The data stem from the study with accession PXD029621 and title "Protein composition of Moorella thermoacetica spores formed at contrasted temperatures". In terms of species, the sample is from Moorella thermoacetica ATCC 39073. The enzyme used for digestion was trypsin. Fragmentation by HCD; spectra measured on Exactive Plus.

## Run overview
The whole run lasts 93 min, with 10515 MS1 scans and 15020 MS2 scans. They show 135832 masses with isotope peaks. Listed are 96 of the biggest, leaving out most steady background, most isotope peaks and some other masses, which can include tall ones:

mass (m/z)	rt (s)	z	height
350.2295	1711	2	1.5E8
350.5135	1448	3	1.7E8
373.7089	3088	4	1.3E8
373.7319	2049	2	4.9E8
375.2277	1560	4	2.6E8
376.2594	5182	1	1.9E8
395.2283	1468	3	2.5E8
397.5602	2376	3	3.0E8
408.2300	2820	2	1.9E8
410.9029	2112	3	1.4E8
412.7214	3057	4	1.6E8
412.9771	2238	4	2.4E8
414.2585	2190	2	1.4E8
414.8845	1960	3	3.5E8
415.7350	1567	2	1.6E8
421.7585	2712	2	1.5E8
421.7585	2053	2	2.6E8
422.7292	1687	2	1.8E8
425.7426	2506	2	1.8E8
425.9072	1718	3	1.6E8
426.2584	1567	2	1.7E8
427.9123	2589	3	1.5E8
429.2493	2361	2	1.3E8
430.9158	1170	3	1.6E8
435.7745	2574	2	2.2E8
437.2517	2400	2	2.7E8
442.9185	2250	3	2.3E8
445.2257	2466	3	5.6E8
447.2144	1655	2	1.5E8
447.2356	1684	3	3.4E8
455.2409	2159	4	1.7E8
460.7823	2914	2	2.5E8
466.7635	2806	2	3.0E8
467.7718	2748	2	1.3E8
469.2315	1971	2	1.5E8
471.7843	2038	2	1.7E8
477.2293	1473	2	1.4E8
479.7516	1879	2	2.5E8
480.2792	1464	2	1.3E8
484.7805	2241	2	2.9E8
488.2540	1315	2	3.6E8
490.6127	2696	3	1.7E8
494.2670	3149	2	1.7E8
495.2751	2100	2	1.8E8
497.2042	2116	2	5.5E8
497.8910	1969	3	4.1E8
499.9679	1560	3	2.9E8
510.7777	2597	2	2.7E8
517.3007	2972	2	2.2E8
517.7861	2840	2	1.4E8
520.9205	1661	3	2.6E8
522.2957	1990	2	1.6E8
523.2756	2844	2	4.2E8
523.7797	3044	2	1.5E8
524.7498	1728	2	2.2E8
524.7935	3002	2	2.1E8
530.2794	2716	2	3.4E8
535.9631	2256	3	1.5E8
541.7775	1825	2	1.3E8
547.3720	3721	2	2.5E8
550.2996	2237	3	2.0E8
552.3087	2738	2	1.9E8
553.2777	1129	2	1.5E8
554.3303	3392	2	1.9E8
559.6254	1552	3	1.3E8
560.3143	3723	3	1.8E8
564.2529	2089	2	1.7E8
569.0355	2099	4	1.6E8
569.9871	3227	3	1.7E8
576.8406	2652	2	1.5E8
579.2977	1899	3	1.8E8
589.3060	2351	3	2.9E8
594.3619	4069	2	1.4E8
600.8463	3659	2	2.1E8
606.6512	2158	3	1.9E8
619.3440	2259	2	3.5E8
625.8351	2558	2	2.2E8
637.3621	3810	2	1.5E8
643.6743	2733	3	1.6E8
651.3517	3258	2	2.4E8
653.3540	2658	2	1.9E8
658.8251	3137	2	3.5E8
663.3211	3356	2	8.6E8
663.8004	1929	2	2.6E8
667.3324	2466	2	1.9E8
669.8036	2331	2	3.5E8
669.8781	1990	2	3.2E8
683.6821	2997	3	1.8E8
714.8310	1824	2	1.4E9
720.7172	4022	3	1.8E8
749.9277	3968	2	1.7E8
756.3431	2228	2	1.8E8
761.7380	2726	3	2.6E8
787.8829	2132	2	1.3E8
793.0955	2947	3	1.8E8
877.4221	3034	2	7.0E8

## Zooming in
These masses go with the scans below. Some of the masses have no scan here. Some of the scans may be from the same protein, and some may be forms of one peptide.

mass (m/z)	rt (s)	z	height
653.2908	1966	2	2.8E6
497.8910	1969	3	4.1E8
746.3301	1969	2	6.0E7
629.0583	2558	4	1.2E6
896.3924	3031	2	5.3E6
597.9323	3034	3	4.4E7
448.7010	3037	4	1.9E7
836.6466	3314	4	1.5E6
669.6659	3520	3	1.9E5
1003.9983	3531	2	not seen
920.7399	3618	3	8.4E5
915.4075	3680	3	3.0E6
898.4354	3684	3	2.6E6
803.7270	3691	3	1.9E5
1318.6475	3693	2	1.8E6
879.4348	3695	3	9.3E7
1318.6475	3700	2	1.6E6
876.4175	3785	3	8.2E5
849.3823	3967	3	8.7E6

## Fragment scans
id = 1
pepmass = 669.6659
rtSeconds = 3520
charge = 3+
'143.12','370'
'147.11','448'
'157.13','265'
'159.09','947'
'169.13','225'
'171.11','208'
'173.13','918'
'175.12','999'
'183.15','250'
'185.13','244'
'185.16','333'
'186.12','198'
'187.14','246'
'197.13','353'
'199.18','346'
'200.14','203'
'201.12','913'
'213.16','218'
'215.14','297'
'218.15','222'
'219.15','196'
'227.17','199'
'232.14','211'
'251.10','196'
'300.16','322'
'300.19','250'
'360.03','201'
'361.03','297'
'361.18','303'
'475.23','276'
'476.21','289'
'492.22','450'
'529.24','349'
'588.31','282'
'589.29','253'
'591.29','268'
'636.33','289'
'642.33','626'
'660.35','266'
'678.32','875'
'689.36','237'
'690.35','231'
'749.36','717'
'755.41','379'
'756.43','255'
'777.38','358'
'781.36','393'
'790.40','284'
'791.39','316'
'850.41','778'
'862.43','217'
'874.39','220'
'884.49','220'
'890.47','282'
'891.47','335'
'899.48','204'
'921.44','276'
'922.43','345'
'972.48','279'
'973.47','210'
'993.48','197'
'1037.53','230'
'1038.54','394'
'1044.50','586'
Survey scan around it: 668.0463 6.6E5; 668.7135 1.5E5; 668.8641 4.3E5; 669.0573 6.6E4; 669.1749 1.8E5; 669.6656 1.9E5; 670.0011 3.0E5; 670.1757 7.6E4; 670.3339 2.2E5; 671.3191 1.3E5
Fragment assignments:
147.11	y1
218.15	y2
492.22	y4
591.29	y5
678.32	y6
749.36	y7
850.41	y8
529.24	b5
642.33	b6
755.41	b7
1044.50	b10
200.14	y2-H2O
201.12	y2-NH3
183.15	a2
Best hit: IPC[Carbamidomethyl]SALLSSDITASVNC[Carbamidomethyl]AK
Assignment confidence: 0.99
Close rivals: none close

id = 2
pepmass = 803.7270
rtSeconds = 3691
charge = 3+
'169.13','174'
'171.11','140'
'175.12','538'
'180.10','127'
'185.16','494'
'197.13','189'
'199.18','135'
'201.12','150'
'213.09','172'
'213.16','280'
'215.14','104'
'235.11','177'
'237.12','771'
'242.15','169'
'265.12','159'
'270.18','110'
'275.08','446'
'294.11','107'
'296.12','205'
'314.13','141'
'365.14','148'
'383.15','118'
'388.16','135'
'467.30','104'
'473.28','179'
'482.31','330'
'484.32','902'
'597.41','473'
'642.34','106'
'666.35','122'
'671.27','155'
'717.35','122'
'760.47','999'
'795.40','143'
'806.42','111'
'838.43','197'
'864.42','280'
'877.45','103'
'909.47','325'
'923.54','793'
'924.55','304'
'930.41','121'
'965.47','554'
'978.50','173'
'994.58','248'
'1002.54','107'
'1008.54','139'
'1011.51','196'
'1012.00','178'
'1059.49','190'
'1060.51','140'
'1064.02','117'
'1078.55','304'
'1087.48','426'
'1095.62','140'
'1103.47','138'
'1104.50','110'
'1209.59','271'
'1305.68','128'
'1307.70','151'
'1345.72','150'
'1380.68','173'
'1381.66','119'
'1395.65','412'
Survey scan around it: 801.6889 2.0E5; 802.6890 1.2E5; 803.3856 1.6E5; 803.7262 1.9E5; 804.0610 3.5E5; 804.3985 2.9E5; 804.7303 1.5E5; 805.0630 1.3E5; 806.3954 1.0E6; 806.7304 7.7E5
Fragment assignments:
806.42	y7
877.45	y8
978.50	y9
1380.68	y13
1011.51	y19++
275.08	b2
388.16	b3
795.40	y15-NH3++
Best hit: C[Carbamidomethyl]NIPC[Carbamidomethyl]SALLSSDITASVNC[Carbamidomethyl]AKK
Assignment confidence: 0.85
Close rivals: none close

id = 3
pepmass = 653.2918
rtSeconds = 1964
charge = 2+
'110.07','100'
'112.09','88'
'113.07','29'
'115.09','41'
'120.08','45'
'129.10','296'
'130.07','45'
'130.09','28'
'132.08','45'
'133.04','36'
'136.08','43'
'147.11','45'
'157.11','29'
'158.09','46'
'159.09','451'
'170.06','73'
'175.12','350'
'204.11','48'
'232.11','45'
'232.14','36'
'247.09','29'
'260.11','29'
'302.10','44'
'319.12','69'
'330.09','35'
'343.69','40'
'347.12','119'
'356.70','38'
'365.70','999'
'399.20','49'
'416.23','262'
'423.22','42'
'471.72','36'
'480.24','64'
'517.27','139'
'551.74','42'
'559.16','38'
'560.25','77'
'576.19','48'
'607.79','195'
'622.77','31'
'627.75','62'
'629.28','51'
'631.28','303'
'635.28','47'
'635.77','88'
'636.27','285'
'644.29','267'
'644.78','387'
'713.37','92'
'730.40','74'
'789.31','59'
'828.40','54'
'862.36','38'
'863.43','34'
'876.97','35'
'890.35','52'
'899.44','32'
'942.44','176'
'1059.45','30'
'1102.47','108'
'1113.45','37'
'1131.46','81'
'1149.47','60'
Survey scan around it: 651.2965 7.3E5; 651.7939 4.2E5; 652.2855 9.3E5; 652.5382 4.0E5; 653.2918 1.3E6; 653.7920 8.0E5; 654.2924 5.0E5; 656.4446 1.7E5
Fragment assignments:
175.12	y1
416.23	y4
517.27	y5
730.40	y7
365.70	y7++
423.22	y8++
480.24	y9++
560.25	y10++
347.12	b2
576.19	b4
789.31	b6
890.35	b7
1131.46	b10
157.11	y1-H2O
158.09	y1-NH3
399.20	y4-NH3
713.37	y7-NH3
356.70	y7-H2O++
828.40	y8-NH3
942.44	y9-NH3
471.72	y9-NH3++
1102.47	y10-NH3
551.74	y10-NH3++
559.16	b4-NH3
1113.45	b10-H2O
319.12	a2
862.36	a7
644.29	precursor-H2O++
644.78	precursor-NH3++
112.09	imm R-NH3
133.04	imm C(cam)
159.09	imm W
Best hit: WC[Carbamidomethyl]NDGRTPGSR
Assignment confidence: 0.99
Close rivals: none close

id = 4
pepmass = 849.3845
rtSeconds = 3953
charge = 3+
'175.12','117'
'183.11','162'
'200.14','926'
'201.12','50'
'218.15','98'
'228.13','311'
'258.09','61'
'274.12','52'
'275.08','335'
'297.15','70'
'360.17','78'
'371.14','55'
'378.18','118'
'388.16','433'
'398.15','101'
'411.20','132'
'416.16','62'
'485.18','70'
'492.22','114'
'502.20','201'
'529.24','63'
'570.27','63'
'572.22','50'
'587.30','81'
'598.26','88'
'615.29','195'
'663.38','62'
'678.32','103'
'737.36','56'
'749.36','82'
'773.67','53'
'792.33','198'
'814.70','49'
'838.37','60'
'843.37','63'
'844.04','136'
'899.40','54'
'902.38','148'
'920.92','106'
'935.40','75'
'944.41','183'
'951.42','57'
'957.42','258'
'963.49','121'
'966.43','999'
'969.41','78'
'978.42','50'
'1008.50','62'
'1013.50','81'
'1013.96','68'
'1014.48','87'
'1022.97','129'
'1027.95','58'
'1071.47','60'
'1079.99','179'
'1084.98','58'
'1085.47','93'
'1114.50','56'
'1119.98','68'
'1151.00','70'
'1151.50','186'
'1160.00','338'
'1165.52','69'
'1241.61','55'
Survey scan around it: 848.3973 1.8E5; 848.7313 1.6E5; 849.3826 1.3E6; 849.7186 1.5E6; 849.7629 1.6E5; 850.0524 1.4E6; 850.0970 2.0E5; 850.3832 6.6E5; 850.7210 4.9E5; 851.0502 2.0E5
Fragment assignments:
218.15	y2
378.18	y3
492.22	y4
678.32	y6
749.36	y7
963.49	y9
966.43	y18++
1022.97	y19++
1079.99	y20++
1160.00	y21++
773.67	y21+++
228.13	b2
388.16	b3
502.20	b4
615.29	b5
201.12	y2-NH3
957.42	y18-H2O++
1013.96	y19-H2O++
1071.47	y20-NH3++
1151.00	y21-H2O++
1151.50	y21-NH3++
371.14	b3-NH3
485.18	b4-NH3
598.26	b5-NH3
200.14	a2
360.17	a3
587.30	a5
843.37	precursor-H2O+++
274.12	int. LC[Carbamidomethyl]
275.08	int. C[Carbamidomethyl]N
416.16	int. PC[Carbamidomethyl]SA
529.24	int. PC[Carbamidomethyl]SAL
Best hit: NLC[Carbamidomethyl]NIPC[Carbamidomethyl]SALLSSDITASVNC[Carbamidomethyl]AK and a calcium ion in place of two protons (+37.947 Da), position not fixed by the fragments
Assignment confidence: 0.40
Close rivals: none close

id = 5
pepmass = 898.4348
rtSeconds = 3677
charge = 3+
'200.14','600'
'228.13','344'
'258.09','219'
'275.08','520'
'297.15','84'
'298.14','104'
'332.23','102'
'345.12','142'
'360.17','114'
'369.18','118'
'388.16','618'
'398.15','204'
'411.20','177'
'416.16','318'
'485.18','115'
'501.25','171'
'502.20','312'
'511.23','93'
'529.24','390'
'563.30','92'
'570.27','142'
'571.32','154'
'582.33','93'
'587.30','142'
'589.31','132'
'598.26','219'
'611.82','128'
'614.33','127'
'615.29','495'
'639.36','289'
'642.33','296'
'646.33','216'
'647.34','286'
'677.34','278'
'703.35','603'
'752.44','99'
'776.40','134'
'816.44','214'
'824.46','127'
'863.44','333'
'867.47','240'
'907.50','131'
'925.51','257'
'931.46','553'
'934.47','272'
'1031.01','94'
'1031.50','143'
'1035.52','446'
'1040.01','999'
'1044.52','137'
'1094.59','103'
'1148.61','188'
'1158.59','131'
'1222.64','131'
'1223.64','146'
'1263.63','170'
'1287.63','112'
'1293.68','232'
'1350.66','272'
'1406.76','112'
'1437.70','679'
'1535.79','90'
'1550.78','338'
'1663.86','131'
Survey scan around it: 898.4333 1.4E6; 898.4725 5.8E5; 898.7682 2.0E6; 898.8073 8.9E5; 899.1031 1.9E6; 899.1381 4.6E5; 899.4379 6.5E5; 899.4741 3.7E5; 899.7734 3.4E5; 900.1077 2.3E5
Fragment assignments:
332.23	y2
563.30	y4
677.34	y5
776.40	y6
863.44	y7
934.47	y8
1035.52	y9
1148.61	y10
1263.63	y11
1350.66	y12
1437.70	y13
1550.78	y14
1663.86	y15
1040.01	y19++
228.13	b2
388.16	b3
502.20	b4
615.29	b5
1031.01	y19-H2O++
1031.50	y19-NH3++
485.18	b4-NH3
598.26	b5-NH3
200.14	a2
360.17	a3
587.30	a5
258.09	int. PC[Carbamidomethyl]
275.08	int. C[Carbamidomethyl]N
345.12	int. PC[Carbamidomethyl]S
416.16	int. PC[Carbamidomethyl]SA
501.25	int. LC[Carbamidomethyl]NI
529.24	int. PC[Carbamidomethyl]SAL
642.33	int. PC[Carbamidomethyl]SALL
Best hit: NLC[Carbamidomethyl]NIPC[Carbamidomethyl]SALLSSDITASVNC[Carbamidomethyl]AK[Carbamidomethyl]K
Assignment confidence: 0.40
Close rivals: none close

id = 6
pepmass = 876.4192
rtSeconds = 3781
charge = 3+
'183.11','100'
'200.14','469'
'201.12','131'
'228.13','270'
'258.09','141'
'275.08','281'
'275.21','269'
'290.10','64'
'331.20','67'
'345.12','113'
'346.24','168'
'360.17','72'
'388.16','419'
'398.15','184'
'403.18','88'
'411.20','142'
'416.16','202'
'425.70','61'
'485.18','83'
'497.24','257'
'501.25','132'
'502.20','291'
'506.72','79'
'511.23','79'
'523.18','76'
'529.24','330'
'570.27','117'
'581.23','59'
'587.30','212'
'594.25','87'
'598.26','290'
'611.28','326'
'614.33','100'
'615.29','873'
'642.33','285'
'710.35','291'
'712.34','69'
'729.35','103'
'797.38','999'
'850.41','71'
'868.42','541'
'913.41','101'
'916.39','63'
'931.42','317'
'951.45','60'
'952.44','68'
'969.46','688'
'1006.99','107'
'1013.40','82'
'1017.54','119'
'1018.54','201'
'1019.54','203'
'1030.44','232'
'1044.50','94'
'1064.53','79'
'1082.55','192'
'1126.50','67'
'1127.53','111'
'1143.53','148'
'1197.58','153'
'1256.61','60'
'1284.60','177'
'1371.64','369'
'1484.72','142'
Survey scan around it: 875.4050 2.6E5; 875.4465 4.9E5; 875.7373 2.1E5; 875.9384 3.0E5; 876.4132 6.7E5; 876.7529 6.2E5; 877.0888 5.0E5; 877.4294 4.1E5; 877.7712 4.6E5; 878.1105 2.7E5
Fragment assignments:
275.21	y2
346.24	y3
497.24	y4
611.28	y5
710.35	y6
797.38	y7
868.42	y8
969.46	y9
1082.55	y10
1197.58	y11
1284.60	y12
1371.64	y13
1484.72	y14
1006.99	y19++
228.13	b2
388.16	b3
502.20	b4
615.29	b5
712.34	b6
1030.44	b9
1143.53	b10
1256.61	b11
594.25	y5-NH3
850.41	y8-H2O
951.45	y9-H2O
952.44	y9-NH3
1064.53	y10-H2O
485.18	b4-NH3
598.26	b5-NH3
1126.50	b10-NH3
200.14	a2
360.17	a3
587.30	a5
183.11	int. LS-H2O
201.12	int. LS
258.09	int. PC[Carbamidomethyl]
275.08	int. C[Carbamidomethyl]N
290.10	int. SSD
345.12	int. PC[Carbamidomethyl]S
403.18	int. LSSD
416.16	int. PC[Carbamidomethyl]SA
501.25	int. LC[Carbamidomethyl]NI
529.24	int. PC[Carbamidomethyl]SAL
642.33	int. PC[Carbamidomethyl]SALL
Best hit: NLC[Carbamidomethyl]NIPC[Carbamidomethyl]SALLSSDITASVNC[Trioxidation]AKK
Assignment confidence: 0.40
Close rivals: none close

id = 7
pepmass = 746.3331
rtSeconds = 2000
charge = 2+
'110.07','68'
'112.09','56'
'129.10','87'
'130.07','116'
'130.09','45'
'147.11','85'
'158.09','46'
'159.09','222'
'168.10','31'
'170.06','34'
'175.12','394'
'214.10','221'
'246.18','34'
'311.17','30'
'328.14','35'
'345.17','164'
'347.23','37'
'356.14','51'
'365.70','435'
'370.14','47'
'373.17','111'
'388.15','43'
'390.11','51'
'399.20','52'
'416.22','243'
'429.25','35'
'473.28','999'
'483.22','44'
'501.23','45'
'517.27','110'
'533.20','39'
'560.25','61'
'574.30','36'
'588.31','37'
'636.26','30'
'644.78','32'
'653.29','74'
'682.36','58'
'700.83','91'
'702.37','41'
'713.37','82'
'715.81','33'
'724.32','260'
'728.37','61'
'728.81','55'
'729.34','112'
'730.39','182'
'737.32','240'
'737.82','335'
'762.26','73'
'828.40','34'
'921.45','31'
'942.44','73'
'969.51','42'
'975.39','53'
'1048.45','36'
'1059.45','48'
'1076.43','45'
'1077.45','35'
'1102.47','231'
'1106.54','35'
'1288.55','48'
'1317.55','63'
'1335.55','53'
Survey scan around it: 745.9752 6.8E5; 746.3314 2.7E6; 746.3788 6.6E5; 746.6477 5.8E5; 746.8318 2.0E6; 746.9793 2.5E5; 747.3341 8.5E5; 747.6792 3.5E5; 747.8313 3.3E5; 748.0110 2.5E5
Against scan 3, this peptide measures about 186.08 Da heavier. Shared peaks include scan 3's y1, y4, y5, y7, y7++ and y10++. Moved by the same mass: that scan's b2 to 533.20 (b3 here), b4 to 762.26 (b5 here), b6 to 975.39 (b7 here), b7 to 1076.43 (b8 here), b10 to 1317.55 (b11 here).
Fragment assignments:
175.12	y1
416.22	y4
517.27	y5
730.39	y7
365.70	y7++
560.25	y10++
653.29	y11++
373.17	b2
533.20	b3
762.26	b5
975.39	b7
1076.43	b8
1317.55	b11
158.09	y1-NH3
399.20	y4-NH3
713.37	y7-NH3
828.40	y8-NH3
942.44	y9-NH3
1102.47	y10-NH3
1288.55	y11-NH3
644.78	y11-NH3++
345.17	a2
1048.45	a8
737.32	precursor-H2O++
737.82	precursor-NH3++
390.11	int. C[Carbamidomethyl]ND
112.09	imm R-NH3
159.09	imm W
Best hit: WWC[Carbamidomethyl]NDGRTPGSR
Assignment confidence: 0.99
Close rivals: none close

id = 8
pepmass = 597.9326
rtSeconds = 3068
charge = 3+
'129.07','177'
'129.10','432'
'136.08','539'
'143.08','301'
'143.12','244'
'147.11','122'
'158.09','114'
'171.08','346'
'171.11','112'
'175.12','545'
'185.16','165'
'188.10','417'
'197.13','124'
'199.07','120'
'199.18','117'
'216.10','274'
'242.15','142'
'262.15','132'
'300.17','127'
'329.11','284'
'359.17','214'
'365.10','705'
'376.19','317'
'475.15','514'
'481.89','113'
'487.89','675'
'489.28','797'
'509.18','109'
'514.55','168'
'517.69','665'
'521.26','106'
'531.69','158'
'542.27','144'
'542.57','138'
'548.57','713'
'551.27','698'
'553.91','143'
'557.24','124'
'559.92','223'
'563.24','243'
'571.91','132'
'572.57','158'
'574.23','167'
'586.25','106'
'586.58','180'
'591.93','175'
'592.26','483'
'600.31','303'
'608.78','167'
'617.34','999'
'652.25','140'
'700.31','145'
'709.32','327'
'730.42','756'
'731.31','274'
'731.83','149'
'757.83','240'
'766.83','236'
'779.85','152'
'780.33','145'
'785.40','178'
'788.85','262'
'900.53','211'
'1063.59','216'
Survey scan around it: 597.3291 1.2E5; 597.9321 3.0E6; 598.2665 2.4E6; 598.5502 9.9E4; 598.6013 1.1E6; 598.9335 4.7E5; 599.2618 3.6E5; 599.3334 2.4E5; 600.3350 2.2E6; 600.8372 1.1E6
Fragment assignments:
175.12	y1
262.15	y2
376.19	y3
489.28	y4
617.34	y5
730.42	y6
900.53	y8
1063.59	y9
608.78	y10++
487.89	y13+++
788.85	y14++
559.92	y15+++
216.10	b2
158.09	y1-NH3
359.17	y3-NH3
600.31	y5-NH3
300.17	y5-H2O++
779.85	y14-H2O++
780.33	y14-NH3++
199.07	b2-NH3
188.10	a2
591.93	precursor-H2O+++
592.26	precursor-NH3+++
143.12	int. GI-CO
171.11	int. GI
242.15	int. LQ
136.08	imm Y
Best hit: NTDGSTDYGILQINSR plus a calcium ion in place of two protons (+37.947 Da), site not determined
Assignment confidence: 0.90
Close rivals: none close

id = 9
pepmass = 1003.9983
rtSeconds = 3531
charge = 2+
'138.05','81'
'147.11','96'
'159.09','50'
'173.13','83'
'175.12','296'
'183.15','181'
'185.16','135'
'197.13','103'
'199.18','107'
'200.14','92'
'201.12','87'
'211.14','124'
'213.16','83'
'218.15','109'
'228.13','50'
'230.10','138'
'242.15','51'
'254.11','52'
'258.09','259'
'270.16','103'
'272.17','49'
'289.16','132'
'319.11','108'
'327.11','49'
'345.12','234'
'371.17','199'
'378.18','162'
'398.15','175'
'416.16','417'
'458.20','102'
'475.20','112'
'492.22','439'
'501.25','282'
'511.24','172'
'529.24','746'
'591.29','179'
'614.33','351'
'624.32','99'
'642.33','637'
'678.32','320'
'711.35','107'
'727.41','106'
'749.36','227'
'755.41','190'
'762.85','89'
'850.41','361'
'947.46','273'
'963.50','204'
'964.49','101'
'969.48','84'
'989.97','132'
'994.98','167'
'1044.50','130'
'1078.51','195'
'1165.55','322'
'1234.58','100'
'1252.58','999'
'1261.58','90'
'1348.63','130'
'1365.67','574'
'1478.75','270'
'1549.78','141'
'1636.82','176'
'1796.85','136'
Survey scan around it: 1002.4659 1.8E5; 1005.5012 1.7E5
The same neutral mass as scan 1, at another charge and at about the same time. Recurring here: that scan's b10, y1, y2, y4, y5, y6, y7 and y8.
Fragment assignments:
147.11	y1
218.15	y2
378.18	y3
492.22	y4
591.29	y5
678.32	y6
749.36	y7
850.41	y8
963.50	y9
1078.51	y10
1165.55	y11
1252.58	y12
1365.67	y13
1478.75	y14
1549.78	y15
1636.82	y16
1796.85	y17
947.46	y18++
211.14	b2
371.17	b3
458.20	b4
529.24	b5
642.33	b6
755.41	b7
1044.50	b10
200.14	y2-H2O
201.12	y2-NH3
475.20	y4-NH3
1234.58	y12-H2O
1348.63	y13-NH3
511.24	b5-H2O
624.32	b6-H2O
183.15	a2
501.25	a5
614.33	a6
994.98	precursor-H2O++
230.10	int. PC[Carbamidomethyl]-CO
258.09	int. PC[Carbamidomethyl]
319.11	int. C[Carbamidomethyl]SA
327.11	int. PC[Carbamidomethyl]S-H2O
345.12	int. PC[Carbamidomethyl]S
416.16	int. PC[Carbamidomethyl]SA
Best hit: IPC[Carbamidomethyl]SALLSSDITASVNC[Carbamidomethyl]AK
Assignment confidence: 0.99
Close rivals: none close

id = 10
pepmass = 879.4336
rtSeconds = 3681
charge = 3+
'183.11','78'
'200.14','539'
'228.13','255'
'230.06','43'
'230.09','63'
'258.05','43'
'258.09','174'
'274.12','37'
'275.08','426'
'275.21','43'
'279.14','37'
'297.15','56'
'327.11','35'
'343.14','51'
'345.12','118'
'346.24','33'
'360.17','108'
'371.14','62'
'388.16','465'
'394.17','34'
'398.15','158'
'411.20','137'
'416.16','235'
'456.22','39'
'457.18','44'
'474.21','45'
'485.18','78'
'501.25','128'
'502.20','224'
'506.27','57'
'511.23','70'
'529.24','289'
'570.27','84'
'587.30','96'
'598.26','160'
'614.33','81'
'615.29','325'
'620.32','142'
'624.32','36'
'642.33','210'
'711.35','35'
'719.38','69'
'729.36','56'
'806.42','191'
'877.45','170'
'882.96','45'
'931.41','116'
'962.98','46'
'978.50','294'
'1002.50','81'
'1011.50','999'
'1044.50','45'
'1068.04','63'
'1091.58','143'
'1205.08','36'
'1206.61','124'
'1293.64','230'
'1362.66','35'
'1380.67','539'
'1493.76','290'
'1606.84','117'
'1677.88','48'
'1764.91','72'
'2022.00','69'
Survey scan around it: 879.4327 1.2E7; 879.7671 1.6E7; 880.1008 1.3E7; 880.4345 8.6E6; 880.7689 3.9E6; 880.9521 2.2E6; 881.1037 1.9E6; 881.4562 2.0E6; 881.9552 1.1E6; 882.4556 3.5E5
Relative to scan 2, the neutral mass is about 227.12 Da heavier. Recurring here: that scan's y7, y8, y9, y13 and y19++. Moved by the same mass: scan 2's b2 to 502.20 (b4 here), b3 to 615.29 (b5 here).
Fragment assignments:
275.21	y2
346.24	y3
506.27	y4
620.32	y5
719.38	y6
806.42	y7
877.45	y8
978.50	y9
1091.58	y10
1206.61	y11
1293.64	y12
1380.67	y13
1493.76	y14
1606.84	y15
1677.88	y16
1764.91	y17
882.96	y17++
962.98	y18++
2022.00	y19
1011.50	y19++
1068.04	y20++
1205.08	y22++
228.13	b2
388.16	b3
502.20	b4
615.29	b5
1362.66	y13-H2O
1002.50	y19-H2O++
371.14	b3-NH3
485.18	b4-NH3
598.26	b5-NH3
200.14	a2
360.17	a3
474.21	a4
587.30	a5
230.09	int. PC[Carbamidomethyl]-CO
258.09	int. PC[Carbamidomethyl]
274.12	int. LC[Carbamidomethyl]
275.08	int. C[Carbamidomethyl]N
327.11	int. PC[Carbamidomethyl]S-H2O
345.12	int. PC[Carbamidomethyl]S
416.16	int. PC[Carbamidomethyl]SA
501.25	int. LC[Carbamidomethyl]NI
529.24	int. PC[Carbamidomethyl]SAL
642.33	int. PC[Carbamidomethyl]SALL
Best hit: NLC[Carbamidomethyl]NIPC[Carbamidomethyl]SALLSSDITASVNC[Carbamidomethyl]AKK
Assignment confidence: 0.99
Close rivals: none close

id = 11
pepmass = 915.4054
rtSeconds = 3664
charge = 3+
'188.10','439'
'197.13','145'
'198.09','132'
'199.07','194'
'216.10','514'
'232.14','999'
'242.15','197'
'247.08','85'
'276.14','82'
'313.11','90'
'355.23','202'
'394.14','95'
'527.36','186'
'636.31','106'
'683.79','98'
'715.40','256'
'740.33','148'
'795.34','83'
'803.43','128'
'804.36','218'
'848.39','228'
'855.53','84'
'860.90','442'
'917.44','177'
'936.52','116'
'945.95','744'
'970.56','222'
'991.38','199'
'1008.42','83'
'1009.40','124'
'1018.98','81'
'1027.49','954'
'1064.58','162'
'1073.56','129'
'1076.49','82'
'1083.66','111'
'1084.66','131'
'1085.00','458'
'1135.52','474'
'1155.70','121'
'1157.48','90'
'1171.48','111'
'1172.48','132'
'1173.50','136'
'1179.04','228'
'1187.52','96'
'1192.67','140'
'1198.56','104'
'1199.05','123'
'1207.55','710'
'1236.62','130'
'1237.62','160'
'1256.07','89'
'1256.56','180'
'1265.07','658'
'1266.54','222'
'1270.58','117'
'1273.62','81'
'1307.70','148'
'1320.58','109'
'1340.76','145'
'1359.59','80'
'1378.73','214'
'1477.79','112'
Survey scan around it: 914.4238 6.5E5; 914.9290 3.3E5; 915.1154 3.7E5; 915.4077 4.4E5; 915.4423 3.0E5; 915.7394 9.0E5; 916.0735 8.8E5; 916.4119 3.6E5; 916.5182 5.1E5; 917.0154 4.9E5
Fragment assignments:
232.14	y2
1009.40	y7
683.79	y10++
740.33	y11++
804.36	y12++
860.90	y13++
917.44	y14++
945.95	y15++
1027.49	y16++
1085.00	y17++
1135.52	y18++
1179.04	y19++
1207.55	y20++
1265.07	y21++
216.10	b2
991.38	y7-H2O
1018.98	y16-NH3++
1076.49	y17-NH3++
198.09	b2-H2O
199.07	b2-NH3
313.11	b3-H2O
188.10	a2
242.15	int. LQ
355.23	int. ILQ
Best hit: NTDGSTDYGILQINSRW[Oxidation]WC[Carbamidomethyl]NDGR
Assignment confidence: 0.35
Close rivals: NTDGSTDYGILQINSRWW[Oxidation]C[Carbamidomethyl]NDGR (0.35)

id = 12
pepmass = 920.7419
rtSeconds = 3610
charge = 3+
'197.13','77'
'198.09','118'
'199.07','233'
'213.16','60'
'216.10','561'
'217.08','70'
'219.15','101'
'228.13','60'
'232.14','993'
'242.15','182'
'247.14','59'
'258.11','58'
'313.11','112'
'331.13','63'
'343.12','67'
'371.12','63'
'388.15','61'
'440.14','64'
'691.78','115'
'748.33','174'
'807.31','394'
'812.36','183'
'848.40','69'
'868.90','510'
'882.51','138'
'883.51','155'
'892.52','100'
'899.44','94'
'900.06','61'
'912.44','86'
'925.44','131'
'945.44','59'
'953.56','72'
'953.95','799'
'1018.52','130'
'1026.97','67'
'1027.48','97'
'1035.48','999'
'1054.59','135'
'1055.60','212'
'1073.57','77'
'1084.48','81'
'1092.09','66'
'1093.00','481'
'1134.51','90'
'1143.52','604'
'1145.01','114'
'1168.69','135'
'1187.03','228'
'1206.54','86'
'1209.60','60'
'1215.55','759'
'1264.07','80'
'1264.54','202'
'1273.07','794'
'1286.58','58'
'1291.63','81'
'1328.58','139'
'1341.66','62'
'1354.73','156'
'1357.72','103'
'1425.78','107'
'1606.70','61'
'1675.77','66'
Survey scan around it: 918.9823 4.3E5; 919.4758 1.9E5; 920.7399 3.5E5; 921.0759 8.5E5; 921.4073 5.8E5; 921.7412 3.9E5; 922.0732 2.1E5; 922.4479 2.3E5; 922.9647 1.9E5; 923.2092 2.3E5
Compared with scan 8, the neutral mass is about 968.43 Da heavier. Recurring here: that scan's b2. Moved by the same mass, divided by the ion's charge: that scan's y10++ to 1093.00 (y17++ here), y14++ to 1273.07 (y21++ here).
Fragment assignments:
232.14	y2
807.31	y6
691.78	y10++
748.33	y11++
812.36	y12++
868.90	y13++
925.44	y14++
953.95	y15++
1035.48	y16++
1093.00	y17++
1143.52	y18++
1187.03	y19++
1215.55	y20++
1273.07	y21++
216.10	b2
331.13	b3
388.15	b4
945.44	y15-NH3++
1026.97	y16-NH3++
1084.48	y17-NH3++
1134.51	y18-H2O++
1206.54	y20-H2O++
1264.54	y21-NH3++
198.09	b2-H2O
199.07	b2-NH3
313.11	b3-H2O
371.12	b4-NH3
217.08	int. TD
228.13	int. IN
242.15	int. LQ
1027.48	y16-NH3++ 13C
Best hit: NTDGSTDYGILQINSRW[Dioxidation]WC[Carbamidomethyl]NDGR
Assignment confidence: 0.80
Close rivals: NTDGSTDYGILQINSRWW[Dioxidation]C[Carbamidomethyl]NDGR (0.05)

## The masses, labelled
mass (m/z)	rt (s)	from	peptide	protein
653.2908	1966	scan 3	WC[Carbamidomethyl]NDGRTPGSR	LYZ of Gallus gallus, a contaminant
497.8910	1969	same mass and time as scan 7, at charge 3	WWC[Carbamidomethyl]NDGRTPGSR	LYZ of Gallus gallus, a contaminant
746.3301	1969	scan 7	WWC[Carbamidomethyl]NDGRTPGSR	LYZ of Gallus gallus, a contaminant
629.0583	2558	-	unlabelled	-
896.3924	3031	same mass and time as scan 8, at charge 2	NTDGSTDYGILQINSR, carrying a calcium ion in place of two protons (+37.947 Da) at an undetermined site	LYZ of Gallus gallus, a contaminant
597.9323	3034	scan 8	NTDGSTDYGILQINSR plus a calcium ion in place of two protons (+37.947 Da), site not determined	LYZ of Gallus gallus, a contaminant
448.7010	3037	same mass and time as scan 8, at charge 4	NTDGSTDYGILQINSR plus a calcium ion in place of two protons (+37.947 Da), site not determined	LYZ of Gallus gallus, a contaminant
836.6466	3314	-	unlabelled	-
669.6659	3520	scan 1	IPC[Carbamidomethyl]SALLSSDITASVNC[Carbamidomethyl]AK	LYZ of Gallus gallus, a contaminant
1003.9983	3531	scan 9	IPC[Carbamidomethyl]SALLSSDITASVNC[Carbamidomethyl]AK	LYZ of Gallus gallus, a contaminant
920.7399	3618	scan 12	NTDGSTDYGILQINSRW[Dioxidation]WC[Carbamidomethyl]NDGR (site uncertain)	LYZ of Gallus gallus, a contaminant
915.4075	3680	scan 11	NTDGSTDYGILQINSRW[Oxidation]WC[Carbamidomethyl]NDGR (only a guess)	LYZ of Gallus gallus, a contaminant, if the peptide is right
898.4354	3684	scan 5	NLC[Carbamidomethyl]NIPC[Carbamidomethyl]SALLSSDITASVNC[Carbamidomethyl]AK[Carbamidomethyl]K (only a guess)	LYZ of Gallus gallus, a contaminant, if the peptide is right
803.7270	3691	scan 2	C[Carbamidomethyl]NIPC[Carbamidomethyl]SALLSSDITASVNC[Carbamidomethyl]AKK	LYZ of Gallus gallus, a contaminant
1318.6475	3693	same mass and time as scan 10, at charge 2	NLC[Carbamidomethyl]NIPC[Carbamidomethyl]SALLSSDITASVNC[Carbamidomethyl]AKK	LYZ of Gallus gallus, a contaminant
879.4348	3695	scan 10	NLC[Carbamidomethyl]NIPC[Carbamidomethyl]SALLSSDITASVNC[Carbamidomethyl]AKK	LYZ of Gallus gallus, a contaminant
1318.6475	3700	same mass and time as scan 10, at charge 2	NLC[Carbamidomethyl]NIPC[Carbamidomethyl]SALLSSDITASVNC[Carbamidomethyl]AKK	LYZ of Gallus gallus, a contaminant
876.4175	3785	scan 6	NLC[Carbamidomethyl]NIPC[Carbamidomethyl]SALLSSDITASVNC[Trioxidation]AKK (only a guess)	LYZ of Gallus gallus, a contaminant, if the peptide is right
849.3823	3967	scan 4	NLC[Carbamidomethyl]NIPC[Carbamidomethyl]SALLSSDITASVNC[Carbamidomethyl]AK, carrying a calcium ion in place of two protons (+37.947 Da) at an undetermined site (only a guess)	LYZ of Gallus gallus, a contaminant, if the peptide is right

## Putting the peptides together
- Scans 1, 2, 3, 7, 8, 9, 10 and 12: 7 peptides of Lysozyme C (LYZ, P00698, Gallus gallus), a common contaminant. These scans cover residues 64-115 of its 147 residues. Scans 4, 5, 6 and 11 may belong here too.